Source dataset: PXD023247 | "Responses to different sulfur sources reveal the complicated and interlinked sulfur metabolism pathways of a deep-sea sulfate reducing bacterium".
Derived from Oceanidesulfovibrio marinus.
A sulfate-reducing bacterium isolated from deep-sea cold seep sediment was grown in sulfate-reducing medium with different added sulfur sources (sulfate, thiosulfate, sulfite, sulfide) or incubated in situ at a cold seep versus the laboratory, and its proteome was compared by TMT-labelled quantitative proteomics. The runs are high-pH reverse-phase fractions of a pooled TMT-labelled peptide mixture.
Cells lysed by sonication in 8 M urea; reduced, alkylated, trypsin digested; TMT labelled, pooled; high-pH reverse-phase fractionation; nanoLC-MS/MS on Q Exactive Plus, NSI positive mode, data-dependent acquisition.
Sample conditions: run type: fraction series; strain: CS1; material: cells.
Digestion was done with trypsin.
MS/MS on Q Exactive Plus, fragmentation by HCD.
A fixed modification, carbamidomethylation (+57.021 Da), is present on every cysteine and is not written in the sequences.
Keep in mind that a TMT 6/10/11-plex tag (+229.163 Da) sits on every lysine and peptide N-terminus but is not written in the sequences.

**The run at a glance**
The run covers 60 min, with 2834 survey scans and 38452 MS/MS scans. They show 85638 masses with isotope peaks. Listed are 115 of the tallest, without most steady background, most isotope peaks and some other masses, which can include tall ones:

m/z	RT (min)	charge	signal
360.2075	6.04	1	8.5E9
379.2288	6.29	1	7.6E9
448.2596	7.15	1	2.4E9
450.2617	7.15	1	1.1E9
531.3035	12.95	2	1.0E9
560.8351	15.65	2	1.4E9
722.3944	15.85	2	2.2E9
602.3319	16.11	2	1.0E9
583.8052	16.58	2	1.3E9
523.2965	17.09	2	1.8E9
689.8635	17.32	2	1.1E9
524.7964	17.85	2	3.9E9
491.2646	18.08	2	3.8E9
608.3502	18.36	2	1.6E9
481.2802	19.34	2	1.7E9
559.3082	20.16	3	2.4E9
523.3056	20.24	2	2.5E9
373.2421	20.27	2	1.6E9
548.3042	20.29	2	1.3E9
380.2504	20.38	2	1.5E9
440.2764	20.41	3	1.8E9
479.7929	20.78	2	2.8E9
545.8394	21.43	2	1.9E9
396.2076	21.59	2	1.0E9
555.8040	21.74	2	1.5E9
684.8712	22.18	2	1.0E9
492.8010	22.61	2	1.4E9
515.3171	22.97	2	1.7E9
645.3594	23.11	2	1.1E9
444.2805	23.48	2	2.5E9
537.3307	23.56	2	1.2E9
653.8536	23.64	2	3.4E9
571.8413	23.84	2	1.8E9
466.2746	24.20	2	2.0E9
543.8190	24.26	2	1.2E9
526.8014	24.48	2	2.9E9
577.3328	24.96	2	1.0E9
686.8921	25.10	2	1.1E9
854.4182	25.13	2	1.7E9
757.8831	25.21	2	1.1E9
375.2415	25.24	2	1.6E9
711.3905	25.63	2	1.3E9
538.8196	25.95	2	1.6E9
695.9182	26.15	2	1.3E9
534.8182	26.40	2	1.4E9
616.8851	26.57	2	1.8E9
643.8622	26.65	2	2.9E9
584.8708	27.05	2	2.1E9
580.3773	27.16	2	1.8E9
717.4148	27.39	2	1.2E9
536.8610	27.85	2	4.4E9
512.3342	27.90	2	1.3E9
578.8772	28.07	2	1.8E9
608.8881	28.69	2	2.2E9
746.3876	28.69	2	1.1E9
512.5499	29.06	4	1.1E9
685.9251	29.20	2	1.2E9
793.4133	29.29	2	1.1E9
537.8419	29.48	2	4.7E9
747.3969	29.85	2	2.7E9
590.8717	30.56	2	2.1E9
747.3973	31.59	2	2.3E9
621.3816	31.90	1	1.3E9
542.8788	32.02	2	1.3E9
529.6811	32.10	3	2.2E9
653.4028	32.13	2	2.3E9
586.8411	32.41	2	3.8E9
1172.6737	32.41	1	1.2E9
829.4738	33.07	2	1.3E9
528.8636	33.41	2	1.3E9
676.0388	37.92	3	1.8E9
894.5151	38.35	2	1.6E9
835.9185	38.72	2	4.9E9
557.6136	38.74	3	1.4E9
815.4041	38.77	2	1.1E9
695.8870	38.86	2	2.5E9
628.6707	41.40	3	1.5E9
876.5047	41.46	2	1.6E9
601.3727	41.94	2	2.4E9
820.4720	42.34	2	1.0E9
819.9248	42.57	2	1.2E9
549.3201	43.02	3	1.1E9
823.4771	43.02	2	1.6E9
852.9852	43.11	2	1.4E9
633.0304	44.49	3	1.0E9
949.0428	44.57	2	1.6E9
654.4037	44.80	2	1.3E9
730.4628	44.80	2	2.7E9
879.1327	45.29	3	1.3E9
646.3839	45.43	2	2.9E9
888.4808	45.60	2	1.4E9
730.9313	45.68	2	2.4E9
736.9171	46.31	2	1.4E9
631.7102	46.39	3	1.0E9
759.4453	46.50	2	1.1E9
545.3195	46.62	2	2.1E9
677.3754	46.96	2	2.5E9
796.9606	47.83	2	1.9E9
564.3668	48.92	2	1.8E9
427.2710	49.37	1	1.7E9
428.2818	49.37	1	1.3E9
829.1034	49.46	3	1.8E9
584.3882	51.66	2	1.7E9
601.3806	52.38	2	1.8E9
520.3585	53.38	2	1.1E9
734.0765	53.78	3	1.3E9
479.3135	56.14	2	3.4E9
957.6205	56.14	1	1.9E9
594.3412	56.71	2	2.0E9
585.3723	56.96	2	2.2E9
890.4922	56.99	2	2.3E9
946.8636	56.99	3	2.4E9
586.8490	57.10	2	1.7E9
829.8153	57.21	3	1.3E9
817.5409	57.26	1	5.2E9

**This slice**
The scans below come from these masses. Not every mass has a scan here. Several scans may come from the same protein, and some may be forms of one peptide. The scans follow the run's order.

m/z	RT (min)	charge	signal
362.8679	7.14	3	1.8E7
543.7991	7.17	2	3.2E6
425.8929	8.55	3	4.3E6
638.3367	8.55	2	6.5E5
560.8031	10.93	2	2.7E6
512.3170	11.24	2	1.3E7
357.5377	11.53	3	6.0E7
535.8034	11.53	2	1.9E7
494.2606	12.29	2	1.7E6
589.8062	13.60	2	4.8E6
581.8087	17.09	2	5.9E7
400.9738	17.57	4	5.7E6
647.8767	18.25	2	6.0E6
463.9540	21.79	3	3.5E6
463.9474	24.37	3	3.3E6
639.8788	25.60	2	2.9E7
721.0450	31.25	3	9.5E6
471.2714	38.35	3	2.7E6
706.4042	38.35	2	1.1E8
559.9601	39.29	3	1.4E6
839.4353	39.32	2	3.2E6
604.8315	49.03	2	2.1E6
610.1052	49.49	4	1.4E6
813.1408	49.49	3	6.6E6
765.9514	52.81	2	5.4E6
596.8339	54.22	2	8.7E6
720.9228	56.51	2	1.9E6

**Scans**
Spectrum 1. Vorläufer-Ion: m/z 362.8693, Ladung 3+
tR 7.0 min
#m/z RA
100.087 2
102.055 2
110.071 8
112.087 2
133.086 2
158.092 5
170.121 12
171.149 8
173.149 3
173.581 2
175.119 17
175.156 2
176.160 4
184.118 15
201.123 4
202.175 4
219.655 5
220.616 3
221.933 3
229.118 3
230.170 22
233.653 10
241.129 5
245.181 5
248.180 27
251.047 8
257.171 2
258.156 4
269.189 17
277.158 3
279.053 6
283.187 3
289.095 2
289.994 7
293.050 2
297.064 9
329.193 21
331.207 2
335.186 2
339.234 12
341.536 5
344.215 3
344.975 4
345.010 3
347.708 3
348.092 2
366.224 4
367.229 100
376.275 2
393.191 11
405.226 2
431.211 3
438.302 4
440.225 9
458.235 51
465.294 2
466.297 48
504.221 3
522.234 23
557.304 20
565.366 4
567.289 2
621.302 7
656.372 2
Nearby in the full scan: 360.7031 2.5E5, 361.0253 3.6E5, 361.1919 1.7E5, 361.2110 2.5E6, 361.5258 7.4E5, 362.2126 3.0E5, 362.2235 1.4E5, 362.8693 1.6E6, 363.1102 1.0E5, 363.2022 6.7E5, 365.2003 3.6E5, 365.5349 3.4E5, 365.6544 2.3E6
Ion assignments: y1 (175.119), y3 (393.191), y4 (522.234), y5 (621.302), b1 (367.229), b1²⁺ (184.118), b2 (466.297), b2²⁺ (233.653), b3 (565.366), b3²⁺ (283.187), b4²⁺ (347.708), y1-NH3 (158.092), y2-CH4SO (258.156), y3-CH4SO (329.193), y4-CH4SO (458.235), y4-H2O (504.221), y5-CH4SO (557.304), y6-CH4SO (656.372), a1 (339.234), a2 (438.302), parent-CH4SO³⁺ (341.536), int(VE-CO) (201.123), int(VE) (229.118), imm(E) (102.055), imm(H) (110.071), imm(R-NH3) (112.087), whole tag (230.170)
Call: HVVEAM[Oxidation]R
How sure: near certain

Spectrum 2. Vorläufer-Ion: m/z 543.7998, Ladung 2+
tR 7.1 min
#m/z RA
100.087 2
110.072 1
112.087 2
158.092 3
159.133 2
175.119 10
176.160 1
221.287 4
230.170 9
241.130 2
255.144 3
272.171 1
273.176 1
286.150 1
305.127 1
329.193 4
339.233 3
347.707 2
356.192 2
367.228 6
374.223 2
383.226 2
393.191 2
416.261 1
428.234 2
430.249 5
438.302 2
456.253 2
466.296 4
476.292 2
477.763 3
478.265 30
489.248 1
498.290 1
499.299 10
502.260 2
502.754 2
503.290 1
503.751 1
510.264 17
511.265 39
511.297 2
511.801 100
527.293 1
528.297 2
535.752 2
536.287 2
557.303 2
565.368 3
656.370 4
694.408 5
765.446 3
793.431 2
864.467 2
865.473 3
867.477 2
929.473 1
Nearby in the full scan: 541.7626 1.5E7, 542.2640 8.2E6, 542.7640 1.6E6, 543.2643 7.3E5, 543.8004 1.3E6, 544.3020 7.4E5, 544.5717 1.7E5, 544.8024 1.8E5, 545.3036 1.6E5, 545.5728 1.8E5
Same neutral mass as scan 1, in a different charge state and at about the same time. The peaks in common include that scan's b1, b2, b3, b4²⁺, y1 and y3.
Ion assignments: y1 (175.119), y3 (393.191), b1 (367.228), b2 (466.296), b3 (565.368), b4 (694.408), b4²⁺ (347.707), b5 (765.446), b5²⁺ (383.226), y1-NH3 (158.092), y2-NH3 (305.127), y3-CH4SO (329.193), y5-CH4SO (557.303), y6-CH4SO (656.370), b5-H2O²⁺ (374.223), a1 (339.233), a2 (438.302), parent-CH4SO²⁺ (511.801), imm(H) (110.072), imm(R-NH3) (112.087), whole tag (230.170)
Call: HVVEAM[Oxidation]R
How sure: very likely

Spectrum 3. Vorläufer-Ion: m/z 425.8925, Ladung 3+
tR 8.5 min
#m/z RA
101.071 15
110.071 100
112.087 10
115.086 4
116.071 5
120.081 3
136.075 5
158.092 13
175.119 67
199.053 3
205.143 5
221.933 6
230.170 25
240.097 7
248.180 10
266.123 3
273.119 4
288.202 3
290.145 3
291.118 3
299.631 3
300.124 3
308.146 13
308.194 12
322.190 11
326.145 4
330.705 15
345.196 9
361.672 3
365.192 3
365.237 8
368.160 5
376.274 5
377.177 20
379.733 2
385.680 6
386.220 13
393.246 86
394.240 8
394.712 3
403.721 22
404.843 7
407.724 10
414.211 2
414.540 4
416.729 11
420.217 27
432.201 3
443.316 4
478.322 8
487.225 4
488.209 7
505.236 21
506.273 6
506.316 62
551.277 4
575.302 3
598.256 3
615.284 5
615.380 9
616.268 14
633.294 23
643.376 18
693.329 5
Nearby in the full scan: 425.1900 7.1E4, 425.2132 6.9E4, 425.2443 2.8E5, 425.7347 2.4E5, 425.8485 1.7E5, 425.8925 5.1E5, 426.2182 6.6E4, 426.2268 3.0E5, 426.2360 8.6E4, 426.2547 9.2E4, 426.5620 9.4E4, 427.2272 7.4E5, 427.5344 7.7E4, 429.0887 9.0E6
Ion assignments: y1 (175.119), y2 (290.145), y3 (377.177), y4 (505.236), y5 (633.294), y6²⁺ (385.680), b2 (506.316), b3 (643.376), b3²⁺ (322.190), b4²⁺ (386.220), b7²⁺ (551.277), y1-NH3 (158.092), y2-NH3 (273.119), y4-H2O (487.225), y4-NH3 (488.209), y5-H2O (615.284), y5-NH3 (616.268), y5-H2O²⁺ (308.146), a1 (365.237), a2 (478.322), a3 (615.380), parent-NH3³⁺ (420.217), int(HQ) (266.123), imm(Q) (101.071), imm(H) (110.071), imm(R-NH3) (112.087), imm(Y) (136.075), whole tag (230.170)
Call: YLHQQSDR
How sure: near certain

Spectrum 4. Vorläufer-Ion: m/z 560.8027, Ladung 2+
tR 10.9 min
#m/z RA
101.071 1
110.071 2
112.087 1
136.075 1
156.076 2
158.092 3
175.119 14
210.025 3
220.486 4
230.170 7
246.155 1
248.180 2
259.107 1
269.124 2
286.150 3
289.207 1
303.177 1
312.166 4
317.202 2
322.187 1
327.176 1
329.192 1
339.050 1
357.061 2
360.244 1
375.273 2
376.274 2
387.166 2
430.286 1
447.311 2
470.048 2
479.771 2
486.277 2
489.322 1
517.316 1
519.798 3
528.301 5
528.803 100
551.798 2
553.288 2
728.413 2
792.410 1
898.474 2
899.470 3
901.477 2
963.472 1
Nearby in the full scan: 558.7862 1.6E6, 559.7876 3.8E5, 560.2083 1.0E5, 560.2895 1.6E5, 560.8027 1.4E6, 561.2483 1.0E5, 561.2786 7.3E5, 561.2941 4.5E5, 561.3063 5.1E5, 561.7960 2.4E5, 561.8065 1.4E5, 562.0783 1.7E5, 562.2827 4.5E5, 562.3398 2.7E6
Ion assignments: y1 (175.119), y3 (329.192), b1 (317.202), b2 (430.286), b3 (517.316), b5 (792.410), y1-NH3 (158.092), y3-NH3 (312.166), b5-CH4SO (728.413), a1 (289.207), a3 (489.322), parent-CH4SO²⁺ (528.803), parent-H2O²⁺ (551.798), imm(Q) (101.071), imm(R-NH3) (112.087), whole tag (230.170)
Call: SLSM[Oxidation]QPGR
How sure: near certain

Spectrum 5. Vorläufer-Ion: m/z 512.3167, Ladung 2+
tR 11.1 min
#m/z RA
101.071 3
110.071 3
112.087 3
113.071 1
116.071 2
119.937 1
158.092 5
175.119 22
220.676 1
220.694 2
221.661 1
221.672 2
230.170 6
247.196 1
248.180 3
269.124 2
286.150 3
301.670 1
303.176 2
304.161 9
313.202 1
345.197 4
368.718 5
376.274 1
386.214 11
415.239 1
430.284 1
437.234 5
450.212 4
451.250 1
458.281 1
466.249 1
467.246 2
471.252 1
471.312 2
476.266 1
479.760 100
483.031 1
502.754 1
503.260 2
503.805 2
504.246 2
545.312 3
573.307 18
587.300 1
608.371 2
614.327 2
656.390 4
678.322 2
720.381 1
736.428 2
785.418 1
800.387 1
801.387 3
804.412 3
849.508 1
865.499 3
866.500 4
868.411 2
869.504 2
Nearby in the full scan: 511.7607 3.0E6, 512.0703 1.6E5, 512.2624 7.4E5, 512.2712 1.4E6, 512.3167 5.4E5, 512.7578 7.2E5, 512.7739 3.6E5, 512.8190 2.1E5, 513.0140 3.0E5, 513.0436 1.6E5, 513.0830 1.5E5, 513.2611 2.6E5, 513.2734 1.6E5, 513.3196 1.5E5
Ion assignments: y1 (175.119), b3 (471.312), b4 (608.371), b5 (736.428), b5²⁺ (368.718), b6 (849.508), y1-NH3 (158.092), parent-NH3²⁺ (503.805), imm(Q) (101.071), imm(H) (110.071), imm(R-NH3) (112.087), whole tag (230.170)
Call: GIAHQLR
How sure: toss-up

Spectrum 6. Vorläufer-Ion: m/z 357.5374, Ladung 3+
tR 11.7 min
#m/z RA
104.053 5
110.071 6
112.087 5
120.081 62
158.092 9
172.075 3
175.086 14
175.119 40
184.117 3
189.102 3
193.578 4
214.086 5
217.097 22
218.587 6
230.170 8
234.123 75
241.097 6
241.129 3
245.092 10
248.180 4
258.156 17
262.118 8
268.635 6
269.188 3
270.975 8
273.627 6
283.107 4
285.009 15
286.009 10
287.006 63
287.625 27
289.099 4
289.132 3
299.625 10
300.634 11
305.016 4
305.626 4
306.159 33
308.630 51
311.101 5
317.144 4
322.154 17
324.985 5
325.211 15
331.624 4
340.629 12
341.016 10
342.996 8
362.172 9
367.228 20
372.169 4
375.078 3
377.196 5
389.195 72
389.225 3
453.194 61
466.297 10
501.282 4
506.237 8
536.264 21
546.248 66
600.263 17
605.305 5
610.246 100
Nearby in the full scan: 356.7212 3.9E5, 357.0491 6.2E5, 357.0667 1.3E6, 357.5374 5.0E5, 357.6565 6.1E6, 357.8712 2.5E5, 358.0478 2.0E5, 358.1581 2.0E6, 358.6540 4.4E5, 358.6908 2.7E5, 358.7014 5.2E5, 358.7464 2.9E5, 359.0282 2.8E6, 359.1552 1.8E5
Compared with scan 2, the neutral mass is about 15.99 Da lighter. Shared peaks include that scan's b1, b2 and y1. Shifted by that mass: scan 2's y3 to 377.196.
Ion assignments: y1 (175.119), y2 (306.159), y3 (377.196), y3²⁺ (189.102), y4 (506.237), y5 (605.305), b1 (367.228), b1²⁺ (184.117), b2 (466.297), y1-NH3 (158.092), y2-NH3 (289.132), imm(M) (104.053), imm(H) (110.071), imm(R-NH3) (112.087), whole tag (230.170)
Call: HVVEAMR
How sure: very likely

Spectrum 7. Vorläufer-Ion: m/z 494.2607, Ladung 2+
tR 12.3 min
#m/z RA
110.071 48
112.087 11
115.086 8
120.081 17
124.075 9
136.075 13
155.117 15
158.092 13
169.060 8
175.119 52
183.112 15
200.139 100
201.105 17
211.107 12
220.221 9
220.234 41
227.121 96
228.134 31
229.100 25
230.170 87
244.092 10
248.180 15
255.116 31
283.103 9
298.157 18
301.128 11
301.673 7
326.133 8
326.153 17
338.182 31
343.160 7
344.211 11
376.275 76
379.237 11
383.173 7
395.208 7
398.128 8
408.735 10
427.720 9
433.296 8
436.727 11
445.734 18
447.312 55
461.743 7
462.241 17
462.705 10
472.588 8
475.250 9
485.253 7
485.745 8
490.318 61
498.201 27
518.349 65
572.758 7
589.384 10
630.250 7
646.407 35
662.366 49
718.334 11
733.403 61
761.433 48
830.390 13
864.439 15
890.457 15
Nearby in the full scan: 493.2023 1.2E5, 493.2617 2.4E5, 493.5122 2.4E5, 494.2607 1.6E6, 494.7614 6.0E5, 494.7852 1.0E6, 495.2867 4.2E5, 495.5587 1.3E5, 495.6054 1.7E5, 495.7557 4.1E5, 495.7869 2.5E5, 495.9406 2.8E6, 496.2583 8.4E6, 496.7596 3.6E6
Ion assignments: no ion series assigned
Call: no peptide assigned

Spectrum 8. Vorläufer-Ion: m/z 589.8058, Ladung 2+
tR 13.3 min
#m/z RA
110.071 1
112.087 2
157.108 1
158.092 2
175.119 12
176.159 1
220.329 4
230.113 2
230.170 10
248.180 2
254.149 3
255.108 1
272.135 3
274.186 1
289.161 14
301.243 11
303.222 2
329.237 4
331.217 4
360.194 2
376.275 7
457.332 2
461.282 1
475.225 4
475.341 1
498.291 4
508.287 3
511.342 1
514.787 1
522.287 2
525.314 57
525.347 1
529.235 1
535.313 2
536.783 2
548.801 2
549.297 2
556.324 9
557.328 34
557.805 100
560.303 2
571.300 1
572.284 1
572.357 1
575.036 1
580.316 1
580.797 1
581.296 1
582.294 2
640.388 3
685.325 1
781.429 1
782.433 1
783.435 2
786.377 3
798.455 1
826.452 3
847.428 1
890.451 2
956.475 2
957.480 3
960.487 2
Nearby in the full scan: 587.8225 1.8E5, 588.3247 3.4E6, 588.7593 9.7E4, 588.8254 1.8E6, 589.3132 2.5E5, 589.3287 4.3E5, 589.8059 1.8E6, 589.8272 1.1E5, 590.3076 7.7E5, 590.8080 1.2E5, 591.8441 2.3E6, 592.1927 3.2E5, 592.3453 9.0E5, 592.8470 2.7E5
Ion assignments: y1 (175.119), y2 (289.161), y4 (475.225), b1 (329.237), b6 (890.451), y1-H2O (157.108), y1-NH3 (158.092), y2-NH3 (272.135), y6-H2O (685.325), y7-CH4SO (786.377), b3-CH4SO (511.342), b3-H2O (557.328), b4-CH4SO (640.388), b6-CH4SO (826.452), a1 (301.243), parent-CH4SO²⁺ (557.805), parent-H2O²⁺ (580.797), parent-NH3²⁺ (581.296), imm(R-NH3) (112.087), whole tag (230.170)
Call: VM[Oxidation]VEGENR
How sure: near certain

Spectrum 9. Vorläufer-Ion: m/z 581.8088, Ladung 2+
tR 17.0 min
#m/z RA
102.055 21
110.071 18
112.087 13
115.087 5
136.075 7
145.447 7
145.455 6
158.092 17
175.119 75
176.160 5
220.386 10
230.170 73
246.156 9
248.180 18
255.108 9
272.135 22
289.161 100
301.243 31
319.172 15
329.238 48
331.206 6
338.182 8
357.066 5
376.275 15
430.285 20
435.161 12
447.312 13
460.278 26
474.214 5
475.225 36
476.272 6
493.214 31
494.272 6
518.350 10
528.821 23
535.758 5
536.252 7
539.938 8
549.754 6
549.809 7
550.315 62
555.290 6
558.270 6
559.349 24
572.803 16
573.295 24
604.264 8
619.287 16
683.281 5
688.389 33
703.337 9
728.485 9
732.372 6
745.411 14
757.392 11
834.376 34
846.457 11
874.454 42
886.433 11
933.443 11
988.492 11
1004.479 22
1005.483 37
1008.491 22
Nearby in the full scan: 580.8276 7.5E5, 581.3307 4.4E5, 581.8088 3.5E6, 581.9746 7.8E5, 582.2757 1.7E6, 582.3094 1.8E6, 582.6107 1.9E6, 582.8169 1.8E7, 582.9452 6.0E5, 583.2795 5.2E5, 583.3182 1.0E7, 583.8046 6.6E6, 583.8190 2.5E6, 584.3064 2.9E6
Relative to scan 8, this peptide measures about 15.99 Da lighter. The peaks in common include that scan's b1, y1, y2 and y4. Moved by the same mass: that scan's b6 to 874.454.
Ion assignments: y1 (175.119), y2 (289.161), y4 (475.225), y5 (604.264), y6 (703.337), y7 (834.376), b1 (329.238), b2 (460.278), b3 (559.349), b4 (688.389), b5 (745.411), b6 (874.454), b7 (988.492), y1-NH3 (158.092), y2-NH3 (272.135), a1 (301.243), a6 (846.457), parent-H2O²⁺ (572.803), parent-NH3²⁺ (573.295), imm(E) (102.055), imm(R-NH3) (112.087), whole tag (230.170)
Call: VMVEGENR
How sure: near certain

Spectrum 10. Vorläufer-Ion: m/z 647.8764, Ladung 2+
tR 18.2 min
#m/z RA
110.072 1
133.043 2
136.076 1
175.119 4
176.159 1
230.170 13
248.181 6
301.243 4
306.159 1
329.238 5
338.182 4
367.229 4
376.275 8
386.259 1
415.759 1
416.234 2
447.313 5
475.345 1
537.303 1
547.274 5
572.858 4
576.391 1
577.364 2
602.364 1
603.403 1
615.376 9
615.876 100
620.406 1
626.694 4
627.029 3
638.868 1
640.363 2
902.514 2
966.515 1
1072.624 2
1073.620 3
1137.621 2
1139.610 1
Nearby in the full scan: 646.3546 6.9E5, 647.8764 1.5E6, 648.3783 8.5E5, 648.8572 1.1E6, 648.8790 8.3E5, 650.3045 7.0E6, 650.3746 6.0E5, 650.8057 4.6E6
Ion assignments: y1 (376.275), y2 (475.345), y3 (576.391), y7 (966.515), b1 (329.238), b2 (386.259), y7-CH4SO (902.514), a1 (301.243), parent-CH4SO²⁺ (615.876), parent-H2O²⁺ (638.868), whole tag (230.170)
Call: VGGM[Oxidation]ETVK
How sure: very likely

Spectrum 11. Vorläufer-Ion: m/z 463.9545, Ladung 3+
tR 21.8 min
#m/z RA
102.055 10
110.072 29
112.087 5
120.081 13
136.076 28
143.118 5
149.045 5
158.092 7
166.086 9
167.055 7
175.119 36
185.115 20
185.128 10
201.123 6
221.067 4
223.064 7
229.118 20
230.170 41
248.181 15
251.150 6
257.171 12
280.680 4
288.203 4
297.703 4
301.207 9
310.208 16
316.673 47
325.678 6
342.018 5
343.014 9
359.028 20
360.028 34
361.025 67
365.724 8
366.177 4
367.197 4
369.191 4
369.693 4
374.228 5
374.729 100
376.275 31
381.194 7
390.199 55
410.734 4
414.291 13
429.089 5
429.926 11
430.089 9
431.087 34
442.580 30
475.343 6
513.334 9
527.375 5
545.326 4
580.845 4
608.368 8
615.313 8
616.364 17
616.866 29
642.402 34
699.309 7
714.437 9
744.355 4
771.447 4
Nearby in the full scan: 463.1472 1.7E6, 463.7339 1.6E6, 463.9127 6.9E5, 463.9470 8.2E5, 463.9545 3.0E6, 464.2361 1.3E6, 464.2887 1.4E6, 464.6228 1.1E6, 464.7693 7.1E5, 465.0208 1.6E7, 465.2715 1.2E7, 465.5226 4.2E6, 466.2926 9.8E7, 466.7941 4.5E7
Ion assignments: y1 (175.119), y3²⁺ (310.208), y4²⁺ (374.729), y7²⁺ (545.326), b1 (301.207), b2 (414.291), b3 (527.375), b4 (642.402), b5 (771.447), b7²⁺ (608.368), y1-NH3 (158.092), y4-H2O²⁺ (365.724), imm(E) (102.055), imm(R-NH3) (112.087), whole tag (230.170)
Call: AILDESKR
How sure: likely
Competing matches: ALDLEKSR, long shot
More than one peptide fits the precursor and some of the fragments.

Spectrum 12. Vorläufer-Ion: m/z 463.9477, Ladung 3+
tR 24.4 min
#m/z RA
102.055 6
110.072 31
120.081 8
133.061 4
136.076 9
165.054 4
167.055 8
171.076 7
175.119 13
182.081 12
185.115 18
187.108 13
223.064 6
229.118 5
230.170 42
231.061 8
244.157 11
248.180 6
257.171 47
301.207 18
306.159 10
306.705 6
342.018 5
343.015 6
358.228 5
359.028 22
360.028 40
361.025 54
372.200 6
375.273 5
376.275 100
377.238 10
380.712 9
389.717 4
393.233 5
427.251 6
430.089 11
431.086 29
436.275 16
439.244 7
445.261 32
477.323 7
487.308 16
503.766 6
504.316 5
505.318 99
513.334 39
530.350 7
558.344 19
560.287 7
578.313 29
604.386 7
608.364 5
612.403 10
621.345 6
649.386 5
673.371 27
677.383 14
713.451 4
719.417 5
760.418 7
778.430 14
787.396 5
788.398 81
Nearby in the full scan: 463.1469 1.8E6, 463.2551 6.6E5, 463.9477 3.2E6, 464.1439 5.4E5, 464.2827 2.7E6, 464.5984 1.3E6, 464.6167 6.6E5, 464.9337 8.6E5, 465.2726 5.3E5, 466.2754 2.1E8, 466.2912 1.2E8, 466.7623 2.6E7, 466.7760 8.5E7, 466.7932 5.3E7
Ion assignments: y1 (376.275), y2 (513.334), y2²⁺ (257.171), y3 (612.403), y3²⁺ (306.705), y4 (713.451), b1 (377.238), b3 (578.313), b4 (677.383), b5 (778.430), b5-H2O (760.418), a2 (436.275), a4 (649.386), imm(H) (110.072), imm(F) (120.081), whole tag (230.170)
Call: FSNVTVHK
How sure: near certain
Another precursor seems to contribute: AGSLDDVEK/3 at m/z 464.60, with b2 (358.228), b3 (445.261), y2 (505.318), b4 (558.344), y3 (604.386), b5 (673.371), y4 (719.417), b6 (788.398)

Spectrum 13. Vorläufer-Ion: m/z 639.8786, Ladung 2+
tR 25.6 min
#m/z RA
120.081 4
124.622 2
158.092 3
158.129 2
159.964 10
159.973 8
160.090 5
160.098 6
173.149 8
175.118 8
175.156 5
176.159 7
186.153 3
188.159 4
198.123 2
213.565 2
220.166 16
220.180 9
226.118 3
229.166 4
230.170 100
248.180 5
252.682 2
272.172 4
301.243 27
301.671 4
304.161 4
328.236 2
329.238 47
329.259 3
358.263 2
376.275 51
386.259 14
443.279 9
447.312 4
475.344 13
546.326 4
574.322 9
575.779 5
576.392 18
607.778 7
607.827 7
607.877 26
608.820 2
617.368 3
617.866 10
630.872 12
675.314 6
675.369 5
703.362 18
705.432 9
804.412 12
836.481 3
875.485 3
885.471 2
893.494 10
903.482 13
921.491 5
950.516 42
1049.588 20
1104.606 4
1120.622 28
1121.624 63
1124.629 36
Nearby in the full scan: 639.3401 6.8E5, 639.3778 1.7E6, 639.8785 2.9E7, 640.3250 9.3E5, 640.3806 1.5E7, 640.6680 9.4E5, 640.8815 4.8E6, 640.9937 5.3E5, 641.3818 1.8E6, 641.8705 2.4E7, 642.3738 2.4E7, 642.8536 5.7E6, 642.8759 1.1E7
Against scan 10, this peptide measures about 16.00 Da lighter. Shared peaks include that scan's b1, b2, y1, y2 and y3. Moved by the same mass: that scan's y7 to 950.516.
Ion assignments: y1 (376.275), y2 (475.344), y3 (576.392), y4 (705.432), y5 (836.481), y6 (893.494), y7 (950.516), b1 (329.238), b2 (386.259), b3 (443.279), b4 (574.322), b5 (703.362), b6 (804.412), b7 (903.482), y6-H2O (875.485), b7-H2O (885.471), a1 (301.243), a2 (358.263), a4 (546.326), a5 (675.369), parent-H2O²⁺ (630.872), whole tag (230.170)
Call: VGGMETVK
How sure: near certain

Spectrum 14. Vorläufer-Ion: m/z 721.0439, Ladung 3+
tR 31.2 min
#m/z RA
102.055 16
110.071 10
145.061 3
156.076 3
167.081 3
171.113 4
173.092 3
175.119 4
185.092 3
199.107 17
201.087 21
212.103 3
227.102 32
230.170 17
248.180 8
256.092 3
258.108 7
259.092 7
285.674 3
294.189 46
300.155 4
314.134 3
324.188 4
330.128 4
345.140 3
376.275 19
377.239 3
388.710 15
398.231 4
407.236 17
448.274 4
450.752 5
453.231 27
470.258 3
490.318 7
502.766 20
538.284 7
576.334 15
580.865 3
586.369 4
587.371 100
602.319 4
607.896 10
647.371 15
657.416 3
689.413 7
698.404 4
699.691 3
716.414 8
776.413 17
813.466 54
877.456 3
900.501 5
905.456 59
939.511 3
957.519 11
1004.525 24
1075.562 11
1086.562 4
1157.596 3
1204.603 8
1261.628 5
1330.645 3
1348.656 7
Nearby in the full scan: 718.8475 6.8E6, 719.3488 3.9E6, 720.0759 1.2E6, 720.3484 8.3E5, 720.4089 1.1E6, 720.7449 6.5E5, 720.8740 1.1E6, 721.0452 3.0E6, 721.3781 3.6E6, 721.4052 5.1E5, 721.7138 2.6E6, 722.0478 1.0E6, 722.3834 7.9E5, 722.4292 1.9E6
Ion assignments: y1 (376.275), y2 (490.318), y3 (587.371), y3²⁺ (294.189), y4 (716.414), y5 (813.466), y5²⁺ (407.236), y6 (900.501), y6²⁺ (450.752), y7 (957.519), y8 (1086.562), y9 (1157.596), b1 (377.239), b2 (448.274), b3 (576.334), b4 (647.371), b5 (776.413), b6 (905.456), b7 (1004.525), b8 (1075.562), b9 (1204.603), b10 (1261.628), b11 (1348.656), y3-NH3²⁺ (285.674), y4-H2O (698.404), y5-H2O²⁺ (398.231), y7-H2O (939.511), y7-H2O²⁺ (470.258), b11-H2O (1330.645), a6 (877.456), int(GS) (145.061), int(SP-H2O) (167.081), int(VA) (171.113), int(AE-CO) (173.092), int(SP) (185.092), int(PE-CO) (199.107), int(AE) (201.087), int(PN) (212.103), int(PE) (227.102), int(AEG) (258.108), int(EE) (259.092), int(EVA) (300.155), int(SPE) (314.134), int(AEE) (330.128), int(AEGS) (345.140), imm(E) (102.055), whole tag (230.170)
Call: FAQAEEVAEGSPEPNK
How sure: near certain

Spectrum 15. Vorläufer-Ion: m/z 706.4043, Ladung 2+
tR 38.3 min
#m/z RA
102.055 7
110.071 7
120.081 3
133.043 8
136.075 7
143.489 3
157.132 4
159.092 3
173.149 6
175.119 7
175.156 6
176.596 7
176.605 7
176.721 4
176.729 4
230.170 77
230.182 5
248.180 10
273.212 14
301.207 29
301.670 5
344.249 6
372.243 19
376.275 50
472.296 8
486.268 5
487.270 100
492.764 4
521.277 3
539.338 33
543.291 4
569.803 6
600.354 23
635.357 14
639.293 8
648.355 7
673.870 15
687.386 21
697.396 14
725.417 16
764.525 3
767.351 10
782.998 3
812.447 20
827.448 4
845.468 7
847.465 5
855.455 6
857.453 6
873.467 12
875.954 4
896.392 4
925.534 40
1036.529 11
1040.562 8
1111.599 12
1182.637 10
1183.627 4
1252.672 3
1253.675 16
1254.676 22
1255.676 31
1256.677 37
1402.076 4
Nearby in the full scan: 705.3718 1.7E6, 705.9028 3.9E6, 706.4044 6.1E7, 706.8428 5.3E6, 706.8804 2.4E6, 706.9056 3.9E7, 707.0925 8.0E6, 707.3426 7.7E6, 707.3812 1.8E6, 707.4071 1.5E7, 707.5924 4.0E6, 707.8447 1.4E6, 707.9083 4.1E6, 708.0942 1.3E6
Ion assignments: y1 (376.275), y2 (539.338), y3 (725.417), y4 (812.447), y5 (925.534), y6 (1040.562), y7 (1111.599), b1 (301.207), b2 (372.243), b3 (487.270), b4 (600.354), b5 (687.386), b6 (873.467), b7 (1036.529), b6-H2O (855.455), a1 (273.212), a2 (344.249), a6 (845.468), parent-H2O²⁺ (697.396), imm(Y) (136.075), imm(W) (159.092), whole tag (230.170)
Call: AADLSWYK
How sure: near certain
Another precursor seems to contribute: GFHYIHTPIITGSDCEGAGEMFR/4 at m/z 706.84, with y1 (175.119), y5 (639.293), y7 (767.351), b5 (847.465), y8 (896.392)

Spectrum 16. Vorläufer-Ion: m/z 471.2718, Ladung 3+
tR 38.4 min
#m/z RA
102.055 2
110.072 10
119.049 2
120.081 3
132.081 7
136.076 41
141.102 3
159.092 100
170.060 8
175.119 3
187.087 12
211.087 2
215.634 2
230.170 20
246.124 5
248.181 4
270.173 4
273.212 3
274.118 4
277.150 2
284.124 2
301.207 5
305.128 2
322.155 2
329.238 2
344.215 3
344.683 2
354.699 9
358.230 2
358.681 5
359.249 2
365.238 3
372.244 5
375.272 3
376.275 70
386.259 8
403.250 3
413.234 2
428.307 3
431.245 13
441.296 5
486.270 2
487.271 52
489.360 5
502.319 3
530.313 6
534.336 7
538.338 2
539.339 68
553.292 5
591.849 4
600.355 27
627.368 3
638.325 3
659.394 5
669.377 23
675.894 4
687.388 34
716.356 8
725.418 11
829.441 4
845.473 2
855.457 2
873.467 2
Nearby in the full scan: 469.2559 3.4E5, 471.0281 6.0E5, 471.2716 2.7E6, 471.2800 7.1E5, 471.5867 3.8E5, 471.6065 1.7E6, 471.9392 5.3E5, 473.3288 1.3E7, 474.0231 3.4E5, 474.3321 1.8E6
The same neutral mass as scan 15, at another charge and at about the same time. Shared peaks include scan 15's b2, b3, b4, b5, b6, y1, y2 and y3.
Ion assignments: y1 (376.275), y2 (539.339), y2²⁺ (270.173), y3 (725.418), b1 (301.207), b2 (372.244), b3 (487.271), b4 (600.355), b5 (687.388), b6 (873.467), y1-NH3 (359.249), y3-NH3²⁺ (354.699), b5-H2O (669.377), b6-H2O (855.457), a1 (273.212), a5 (659.394), a6 (845.473), int(SW-CO) (246.124), int(SW) (274.118), imm(Y) (136.076), imm(W) (159.092), whole tag (230.170)
Call: AADLSWYK
How sure: near certain

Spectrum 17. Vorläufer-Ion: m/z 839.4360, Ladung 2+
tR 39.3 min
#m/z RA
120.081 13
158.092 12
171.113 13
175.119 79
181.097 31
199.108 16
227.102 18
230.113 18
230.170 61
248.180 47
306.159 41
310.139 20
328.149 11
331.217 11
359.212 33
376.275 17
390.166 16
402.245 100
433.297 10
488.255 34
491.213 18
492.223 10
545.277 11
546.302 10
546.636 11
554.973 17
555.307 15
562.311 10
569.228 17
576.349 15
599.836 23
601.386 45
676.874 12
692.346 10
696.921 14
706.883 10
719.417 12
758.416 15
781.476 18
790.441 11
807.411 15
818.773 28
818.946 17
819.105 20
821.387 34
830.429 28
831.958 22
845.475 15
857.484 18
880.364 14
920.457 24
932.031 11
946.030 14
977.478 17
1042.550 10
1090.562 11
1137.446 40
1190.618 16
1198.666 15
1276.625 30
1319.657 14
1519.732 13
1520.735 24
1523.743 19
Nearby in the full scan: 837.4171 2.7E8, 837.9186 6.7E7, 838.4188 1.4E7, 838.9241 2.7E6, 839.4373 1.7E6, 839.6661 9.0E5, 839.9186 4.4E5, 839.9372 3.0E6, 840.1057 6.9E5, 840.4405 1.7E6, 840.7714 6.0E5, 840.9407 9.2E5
Ion assignments: y1 (175.119), y3 (402.245), y7 (758.416), y8 (857.484), y11 (1190.618), y12 (1319.657), b1 (359.212), b2 (488.255), b3 (545.277), b4 (692.346), b5 (821.387), b6 (920.457), b7 (977.478), b8 (1090.562), b10 (1276.625), y1-NH3 (158.092), a1 (331.217), parent-H2O²⁺ (830.429), imm(F) (120.081), whole tag (230.170)
Call: EEGFEVGLADNLR
How sure: near certain

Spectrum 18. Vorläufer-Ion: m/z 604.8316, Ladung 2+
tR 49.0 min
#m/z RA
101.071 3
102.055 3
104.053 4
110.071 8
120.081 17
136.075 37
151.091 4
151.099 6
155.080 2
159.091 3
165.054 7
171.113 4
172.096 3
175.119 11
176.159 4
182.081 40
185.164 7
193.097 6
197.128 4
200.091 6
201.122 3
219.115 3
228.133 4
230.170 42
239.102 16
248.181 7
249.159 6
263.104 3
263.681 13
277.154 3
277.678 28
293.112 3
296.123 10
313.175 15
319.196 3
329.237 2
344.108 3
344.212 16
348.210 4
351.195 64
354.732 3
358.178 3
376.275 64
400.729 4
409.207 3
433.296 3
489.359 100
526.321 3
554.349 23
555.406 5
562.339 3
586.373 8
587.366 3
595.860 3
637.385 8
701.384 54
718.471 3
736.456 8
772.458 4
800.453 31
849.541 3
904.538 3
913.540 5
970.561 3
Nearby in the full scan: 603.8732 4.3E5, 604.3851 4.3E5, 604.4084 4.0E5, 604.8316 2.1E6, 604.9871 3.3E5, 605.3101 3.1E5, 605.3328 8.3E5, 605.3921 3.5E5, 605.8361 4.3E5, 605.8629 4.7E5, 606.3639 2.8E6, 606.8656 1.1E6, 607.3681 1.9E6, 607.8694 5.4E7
Ion assignments: y1 (182.081), y2 (239.102), y3 (296.123), y4 (409.207), b1 (344.212), b3 (554.349), b4 (701.384), b5 (800.453), b6 (913.540), b7 (970.561), b4-CH4SO (637.385), b5-CH4SO (736.456), b6-CH4SO (849.541), a5 (772.458), int(IGG) (228.133), int(PLM[Oxidation]) (358.178), imm(M) (104.053), imm(Y) (136.075), whole tag (230.170)
Call: NPLM[Oxidation]VIGGY
How sure: near certain

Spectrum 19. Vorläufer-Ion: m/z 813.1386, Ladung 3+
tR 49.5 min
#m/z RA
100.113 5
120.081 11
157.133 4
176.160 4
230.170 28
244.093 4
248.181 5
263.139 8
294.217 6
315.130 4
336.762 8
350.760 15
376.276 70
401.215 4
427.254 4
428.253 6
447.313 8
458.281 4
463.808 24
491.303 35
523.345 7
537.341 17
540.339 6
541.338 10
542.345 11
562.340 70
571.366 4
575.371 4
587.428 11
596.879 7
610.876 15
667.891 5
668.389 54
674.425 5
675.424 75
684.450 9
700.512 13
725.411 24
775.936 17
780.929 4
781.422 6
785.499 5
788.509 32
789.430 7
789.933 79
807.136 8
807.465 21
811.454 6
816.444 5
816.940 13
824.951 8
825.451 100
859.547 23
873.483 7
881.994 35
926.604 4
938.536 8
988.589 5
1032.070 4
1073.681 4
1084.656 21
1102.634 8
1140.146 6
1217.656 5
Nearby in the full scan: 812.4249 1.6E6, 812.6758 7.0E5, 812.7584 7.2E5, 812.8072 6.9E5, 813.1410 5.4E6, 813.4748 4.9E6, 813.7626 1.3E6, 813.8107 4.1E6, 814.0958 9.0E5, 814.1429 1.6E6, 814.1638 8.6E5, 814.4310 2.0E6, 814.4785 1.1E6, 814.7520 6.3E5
Ion assignments: y1 (376.276), y2 (491.303), y3 (562.340), y4 (675.424), y5 (788.509), y6 (859.547), y7 (988.589), y8 (1102.634), y9 (1217.656), b1 (587.428), b1²⁺ (294.217), b2 (700.512), b2²⁺ (350.760), b4 (926.604), b4²⁺ (463.808), b5 (1073.681), b5²⁺ (537.341), b6²⁺ (610.876), b7²⁺ (668.389), b8²⁺ (725.411), b9²⁺ (789.933), b10²⁺ (825.451), b11²⁺ (881.994), b12²⁺ (938.536), b9-H2O²⁺ (780.929), b9-NH3²⁺ (781.422), b10-H2O²⁺ (816.444), b10-NH3²⁺ (816.940), b11-NH3²⁺ (873.483), parent-H2O³⁺ (807.136), parent-NH3³⁺ (807.465), int(NE) (244.093), int(NEA) (315.130), int(EAIL) (427.254), imm(F) (120.081), whole tag (230.170)
Call: KIPEFFDNEAILADK
How sure: near certain

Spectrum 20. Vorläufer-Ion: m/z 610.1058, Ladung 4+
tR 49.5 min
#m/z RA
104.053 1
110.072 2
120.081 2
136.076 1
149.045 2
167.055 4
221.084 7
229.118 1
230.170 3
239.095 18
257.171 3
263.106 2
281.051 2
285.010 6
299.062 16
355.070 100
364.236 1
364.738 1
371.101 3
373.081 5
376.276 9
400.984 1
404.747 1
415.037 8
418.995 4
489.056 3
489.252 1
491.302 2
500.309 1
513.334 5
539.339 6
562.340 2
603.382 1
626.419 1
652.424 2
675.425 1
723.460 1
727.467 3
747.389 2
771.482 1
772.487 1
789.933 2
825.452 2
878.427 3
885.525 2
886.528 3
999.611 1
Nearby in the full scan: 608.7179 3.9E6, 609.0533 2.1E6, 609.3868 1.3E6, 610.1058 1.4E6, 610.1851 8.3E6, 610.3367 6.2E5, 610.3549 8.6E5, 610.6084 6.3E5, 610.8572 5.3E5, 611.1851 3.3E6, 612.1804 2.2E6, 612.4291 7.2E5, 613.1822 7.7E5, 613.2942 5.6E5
Same neutral mass as scan 19, in a different charge state and at about the same time. Recurring here: that scan's b9²⁺, b10²⁺, y1, y2, y3 and y4.
Ion assignments: y1 (376.276), y2 (491.302), y3 (562.340), y4 (675.425), b9²⁺ (789.933), b10²⁺ (825.452), y5-NH3 (771.482), y11-H2O²⁺ (747.389), imm(F) (120.081), whole tag (230.170)
Call: KIPEFFDNEAILADK
How sure: very likely

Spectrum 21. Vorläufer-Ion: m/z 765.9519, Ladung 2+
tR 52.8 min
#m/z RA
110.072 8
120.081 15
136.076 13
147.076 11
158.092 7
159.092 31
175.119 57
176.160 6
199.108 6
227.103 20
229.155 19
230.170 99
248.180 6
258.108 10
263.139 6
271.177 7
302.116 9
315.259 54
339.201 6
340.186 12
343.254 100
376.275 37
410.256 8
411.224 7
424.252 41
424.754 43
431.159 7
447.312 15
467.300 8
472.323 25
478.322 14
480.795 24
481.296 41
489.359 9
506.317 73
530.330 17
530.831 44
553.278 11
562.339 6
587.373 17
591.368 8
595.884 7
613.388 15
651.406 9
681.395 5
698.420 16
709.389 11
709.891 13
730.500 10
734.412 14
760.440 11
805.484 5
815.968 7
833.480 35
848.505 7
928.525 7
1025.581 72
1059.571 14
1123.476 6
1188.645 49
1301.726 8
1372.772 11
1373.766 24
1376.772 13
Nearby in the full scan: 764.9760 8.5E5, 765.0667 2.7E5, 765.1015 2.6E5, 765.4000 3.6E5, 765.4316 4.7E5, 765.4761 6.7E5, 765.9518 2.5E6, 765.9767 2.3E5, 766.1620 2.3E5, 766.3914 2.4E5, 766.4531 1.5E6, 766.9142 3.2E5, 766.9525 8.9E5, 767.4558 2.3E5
Ion assignments: y1 (175.119), y4 (472.323), y6 (698.420), y8 (928.525), y9 (1025.581), y10 (1188.645), b1 (343.254), b2 (506.317), b4 (734.412), b5 (833.480), b7 (1059.571), y1-NH3 (158.092), y2-NH3 (271.177), y6-NH3 (681.395), a1 (315.259), a2 (478.322), a5 (805.484), int(PE-CO) (199.108), int(PE) (227.103), int(PEI) (340.186), int(PEIA) (411.224), imm(Y) (136.076), whole tag (230.170)
Call: IYPMVPEIALR
How sure: near certain

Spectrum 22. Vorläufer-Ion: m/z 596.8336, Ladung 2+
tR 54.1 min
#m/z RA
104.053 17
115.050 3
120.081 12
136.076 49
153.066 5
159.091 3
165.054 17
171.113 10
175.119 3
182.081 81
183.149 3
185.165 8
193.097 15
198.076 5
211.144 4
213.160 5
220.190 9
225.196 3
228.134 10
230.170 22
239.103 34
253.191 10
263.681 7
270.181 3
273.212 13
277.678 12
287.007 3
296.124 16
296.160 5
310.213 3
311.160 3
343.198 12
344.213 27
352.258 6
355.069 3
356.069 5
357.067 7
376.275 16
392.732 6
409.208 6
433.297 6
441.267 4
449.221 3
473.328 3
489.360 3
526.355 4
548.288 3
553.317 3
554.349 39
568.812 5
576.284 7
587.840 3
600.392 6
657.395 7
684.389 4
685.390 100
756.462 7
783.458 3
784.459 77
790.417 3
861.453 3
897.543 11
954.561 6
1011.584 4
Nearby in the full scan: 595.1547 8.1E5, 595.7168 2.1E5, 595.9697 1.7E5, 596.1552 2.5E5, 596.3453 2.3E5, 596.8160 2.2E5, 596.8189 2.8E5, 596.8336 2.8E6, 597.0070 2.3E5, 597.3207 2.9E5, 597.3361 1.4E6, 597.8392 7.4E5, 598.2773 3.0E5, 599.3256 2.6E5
Against scan 18, the neutral mass is about 16.00 Da lighter. The peaks in common include that scan's b1, b3, y1, y2, y3 and y4. Shifted by that mass: scan 18's b4 to 685.390, b5 to 784.459, b6 to 897.543, b7 to 954.561.
Ion assignments: y1 (182.081), y2 (239.103), y3 (296.124), y4 (409.208), b1 (344.213), b2 (441.267), b3 (554.349), b4 (685.390), b5 (784.459), b6 (897.543), b7 (954.561), b8 (1011.584), a3 (526.355), a4 (657.395), a5 (756.462), int(GG) (115.050), int(IG) (171.113), int(PL-CO) (183.149), int(VI-CO) (185.165), int(PL) (211.144), int(VI) (213.160), int(IGG) (228.134), int(VIG) (270.181), imm(M) (104.053), imm(Y) (136.076), whole tag (230.170)
Call: NPLMVIGGY
How sure: near certain

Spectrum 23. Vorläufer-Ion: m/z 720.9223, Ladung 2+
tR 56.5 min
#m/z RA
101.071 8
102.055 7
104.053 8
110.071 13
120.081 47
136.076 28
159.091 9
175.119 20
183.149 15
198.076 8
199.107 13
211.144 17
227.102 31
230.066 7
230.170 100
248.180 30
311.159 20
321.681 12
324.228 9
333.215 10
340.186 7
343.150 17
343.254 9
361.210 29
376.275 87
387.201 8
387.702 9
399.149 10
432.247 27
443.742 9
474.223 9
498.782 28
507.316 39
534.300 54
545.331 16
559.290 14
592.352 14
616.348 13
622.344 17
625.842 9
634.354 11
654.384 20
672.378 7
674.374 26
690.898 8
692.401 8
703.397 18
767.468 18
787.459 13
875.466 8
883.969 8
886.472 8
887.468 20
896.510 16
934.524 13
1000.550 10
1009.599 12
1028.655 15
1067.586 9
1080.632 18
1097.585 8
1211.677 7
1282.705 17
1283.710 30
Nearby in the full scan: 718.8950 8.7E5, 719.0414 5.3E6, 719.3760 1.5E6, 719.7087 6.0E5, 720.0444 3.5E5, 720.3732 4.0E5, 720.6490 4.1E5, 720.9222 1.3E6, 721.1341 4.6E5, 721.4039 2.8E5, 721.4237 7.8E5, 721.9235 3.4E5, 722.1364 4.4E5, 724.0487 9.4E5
Ion assignments: y1 (376.275), y2 (507.316), y3 (654.384), y4 (767.468), y5 (896.510), y6 (1009.599), y7 (1080.632), b1 (361.210), b2 (432.247), b3 (545.331), b4 (674.374), b5 (787.459), b6 (934.524), a1 (333.215), imm(E) (102.055), imm(M) (104.053), imm(F) (120.081), whole tag (230.170)
Call: MALELFMK
How sure: near certain

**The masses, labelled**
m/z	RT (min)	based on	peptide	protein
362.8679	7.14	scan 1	HVVEAM[Oxidation]R	glmM
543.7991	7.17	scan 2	HVVEAM[Oxidation]R	glmM
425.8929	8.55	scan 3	YLHQQSDR	Sigma-54-dependent Fis family transcriptional regulator (A0A6P1ZLG8)
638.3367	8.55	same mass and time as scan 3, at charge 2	YLHQQSDR	Sigma-54-dependent Fis family transcriptional regulator (A0A6P1ZLG8)
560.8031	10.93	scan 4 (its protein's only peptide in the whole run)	SLSM[Oxidation]QPGR	Heme exporter protein C (A0ABX6NCZ5) (rests on one peptide)
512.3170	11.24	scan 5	GIAHQLR (only a guess)	histidine kinase (A0A6P1ZHZ1), if the peptide is right
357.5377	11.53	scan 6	HVVEAMR	glmM
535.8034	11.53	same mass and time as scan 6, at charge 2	HVVEAMR	glmM
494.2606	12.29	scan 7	no label	-
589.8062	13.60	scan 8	VM[Oxidation]VEGENR	glmM
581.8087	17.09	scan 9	VMVEGENR	glmM
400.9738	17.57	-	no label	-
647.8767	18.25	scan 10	VGGM[Oxidation]ETVK	Sigma-54-dependent Fis family transcriptional regulator (A0A6P1ZLG8)
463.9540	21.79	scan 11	AILDESKR (uncertain)	histidine kinase (A0A6P1ZHZ1), if the peptide is right
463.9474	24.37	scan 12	FSNVTVHK	Tetratricopeptide repeat protein (A0ABX6NJD2)
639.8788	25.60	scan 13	VGGMETVK	Sigma-54-dependent Fis family transcriptional regulator (A0A6P1ZLG8)
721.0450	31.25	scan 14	FAQAEEVAEGSPEPNK	Tetratricopeptide repeat protein (A0ABX6NJD2)
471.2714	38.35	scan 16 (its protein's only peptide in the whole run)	AADLSWYK	Cytochrome C (A0A6P1ZLI2) (rests on one peptide)
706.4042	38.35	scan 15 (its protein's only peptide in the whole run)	AADLSWYK	Cytochrome C (A0A6P1ZLI2) (rests on one peptide)
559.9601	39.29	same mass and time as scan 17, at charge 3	EEGFEVGLADNLR	Sigma-54-dependent Fis family transcriptional regulator (A0A6P1ZLG8)
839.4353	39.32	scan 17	EEGFEVGLADNLR	Sigma-54-dependent Fis family transcriptional regulator (A0A6P1ZLG8)
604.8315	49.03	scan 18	NPLM[Oxidation]VIGGY	histidine kinase (A0A6P1ZHZ1)
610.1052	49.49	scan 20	KIPEFFDNEAILADK	Tetratricopeptide repeat protein (A0ABX6NJD2)
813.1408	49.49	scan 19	KIPEFFDNEAILADK	Tetratricopeptide repeat protein (A0ABX6NJD2)
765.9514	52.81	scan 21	IYPMVPEIALR	glmM
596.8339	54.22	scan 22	NPLMVIGGY	histidine kinase (A0A6P1ZHZ1)
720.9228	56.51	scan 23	MALELFMK	glmM

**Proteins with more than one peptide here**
- Scans 1, 2, 6, 8, 9, 21 and 23: 4 peptides of Phosphoglucosamine mutase (glmM, A0ABX6NFN6). These scans cover residues 17-27, 292-299, 314-320 and 424-431 of its 450 residues.
- Scans 3, 10, 13 and 17: 3 peptides of Sigma-54-dependent Fis family transcriptional regulator (DQK91_01625, A0A6P1ZLG8). These scans cover residues 26-38, 178-185 and 262-269 of its 479 residues.
- Scans 12, 14, 19 and 20: 3 peptides of Tetratricopeptide repeat protein (E8L03_18335, A0ABX6NJD2). These scans cover residues 52-59, 279-294 and 579-593 of its 707 residues.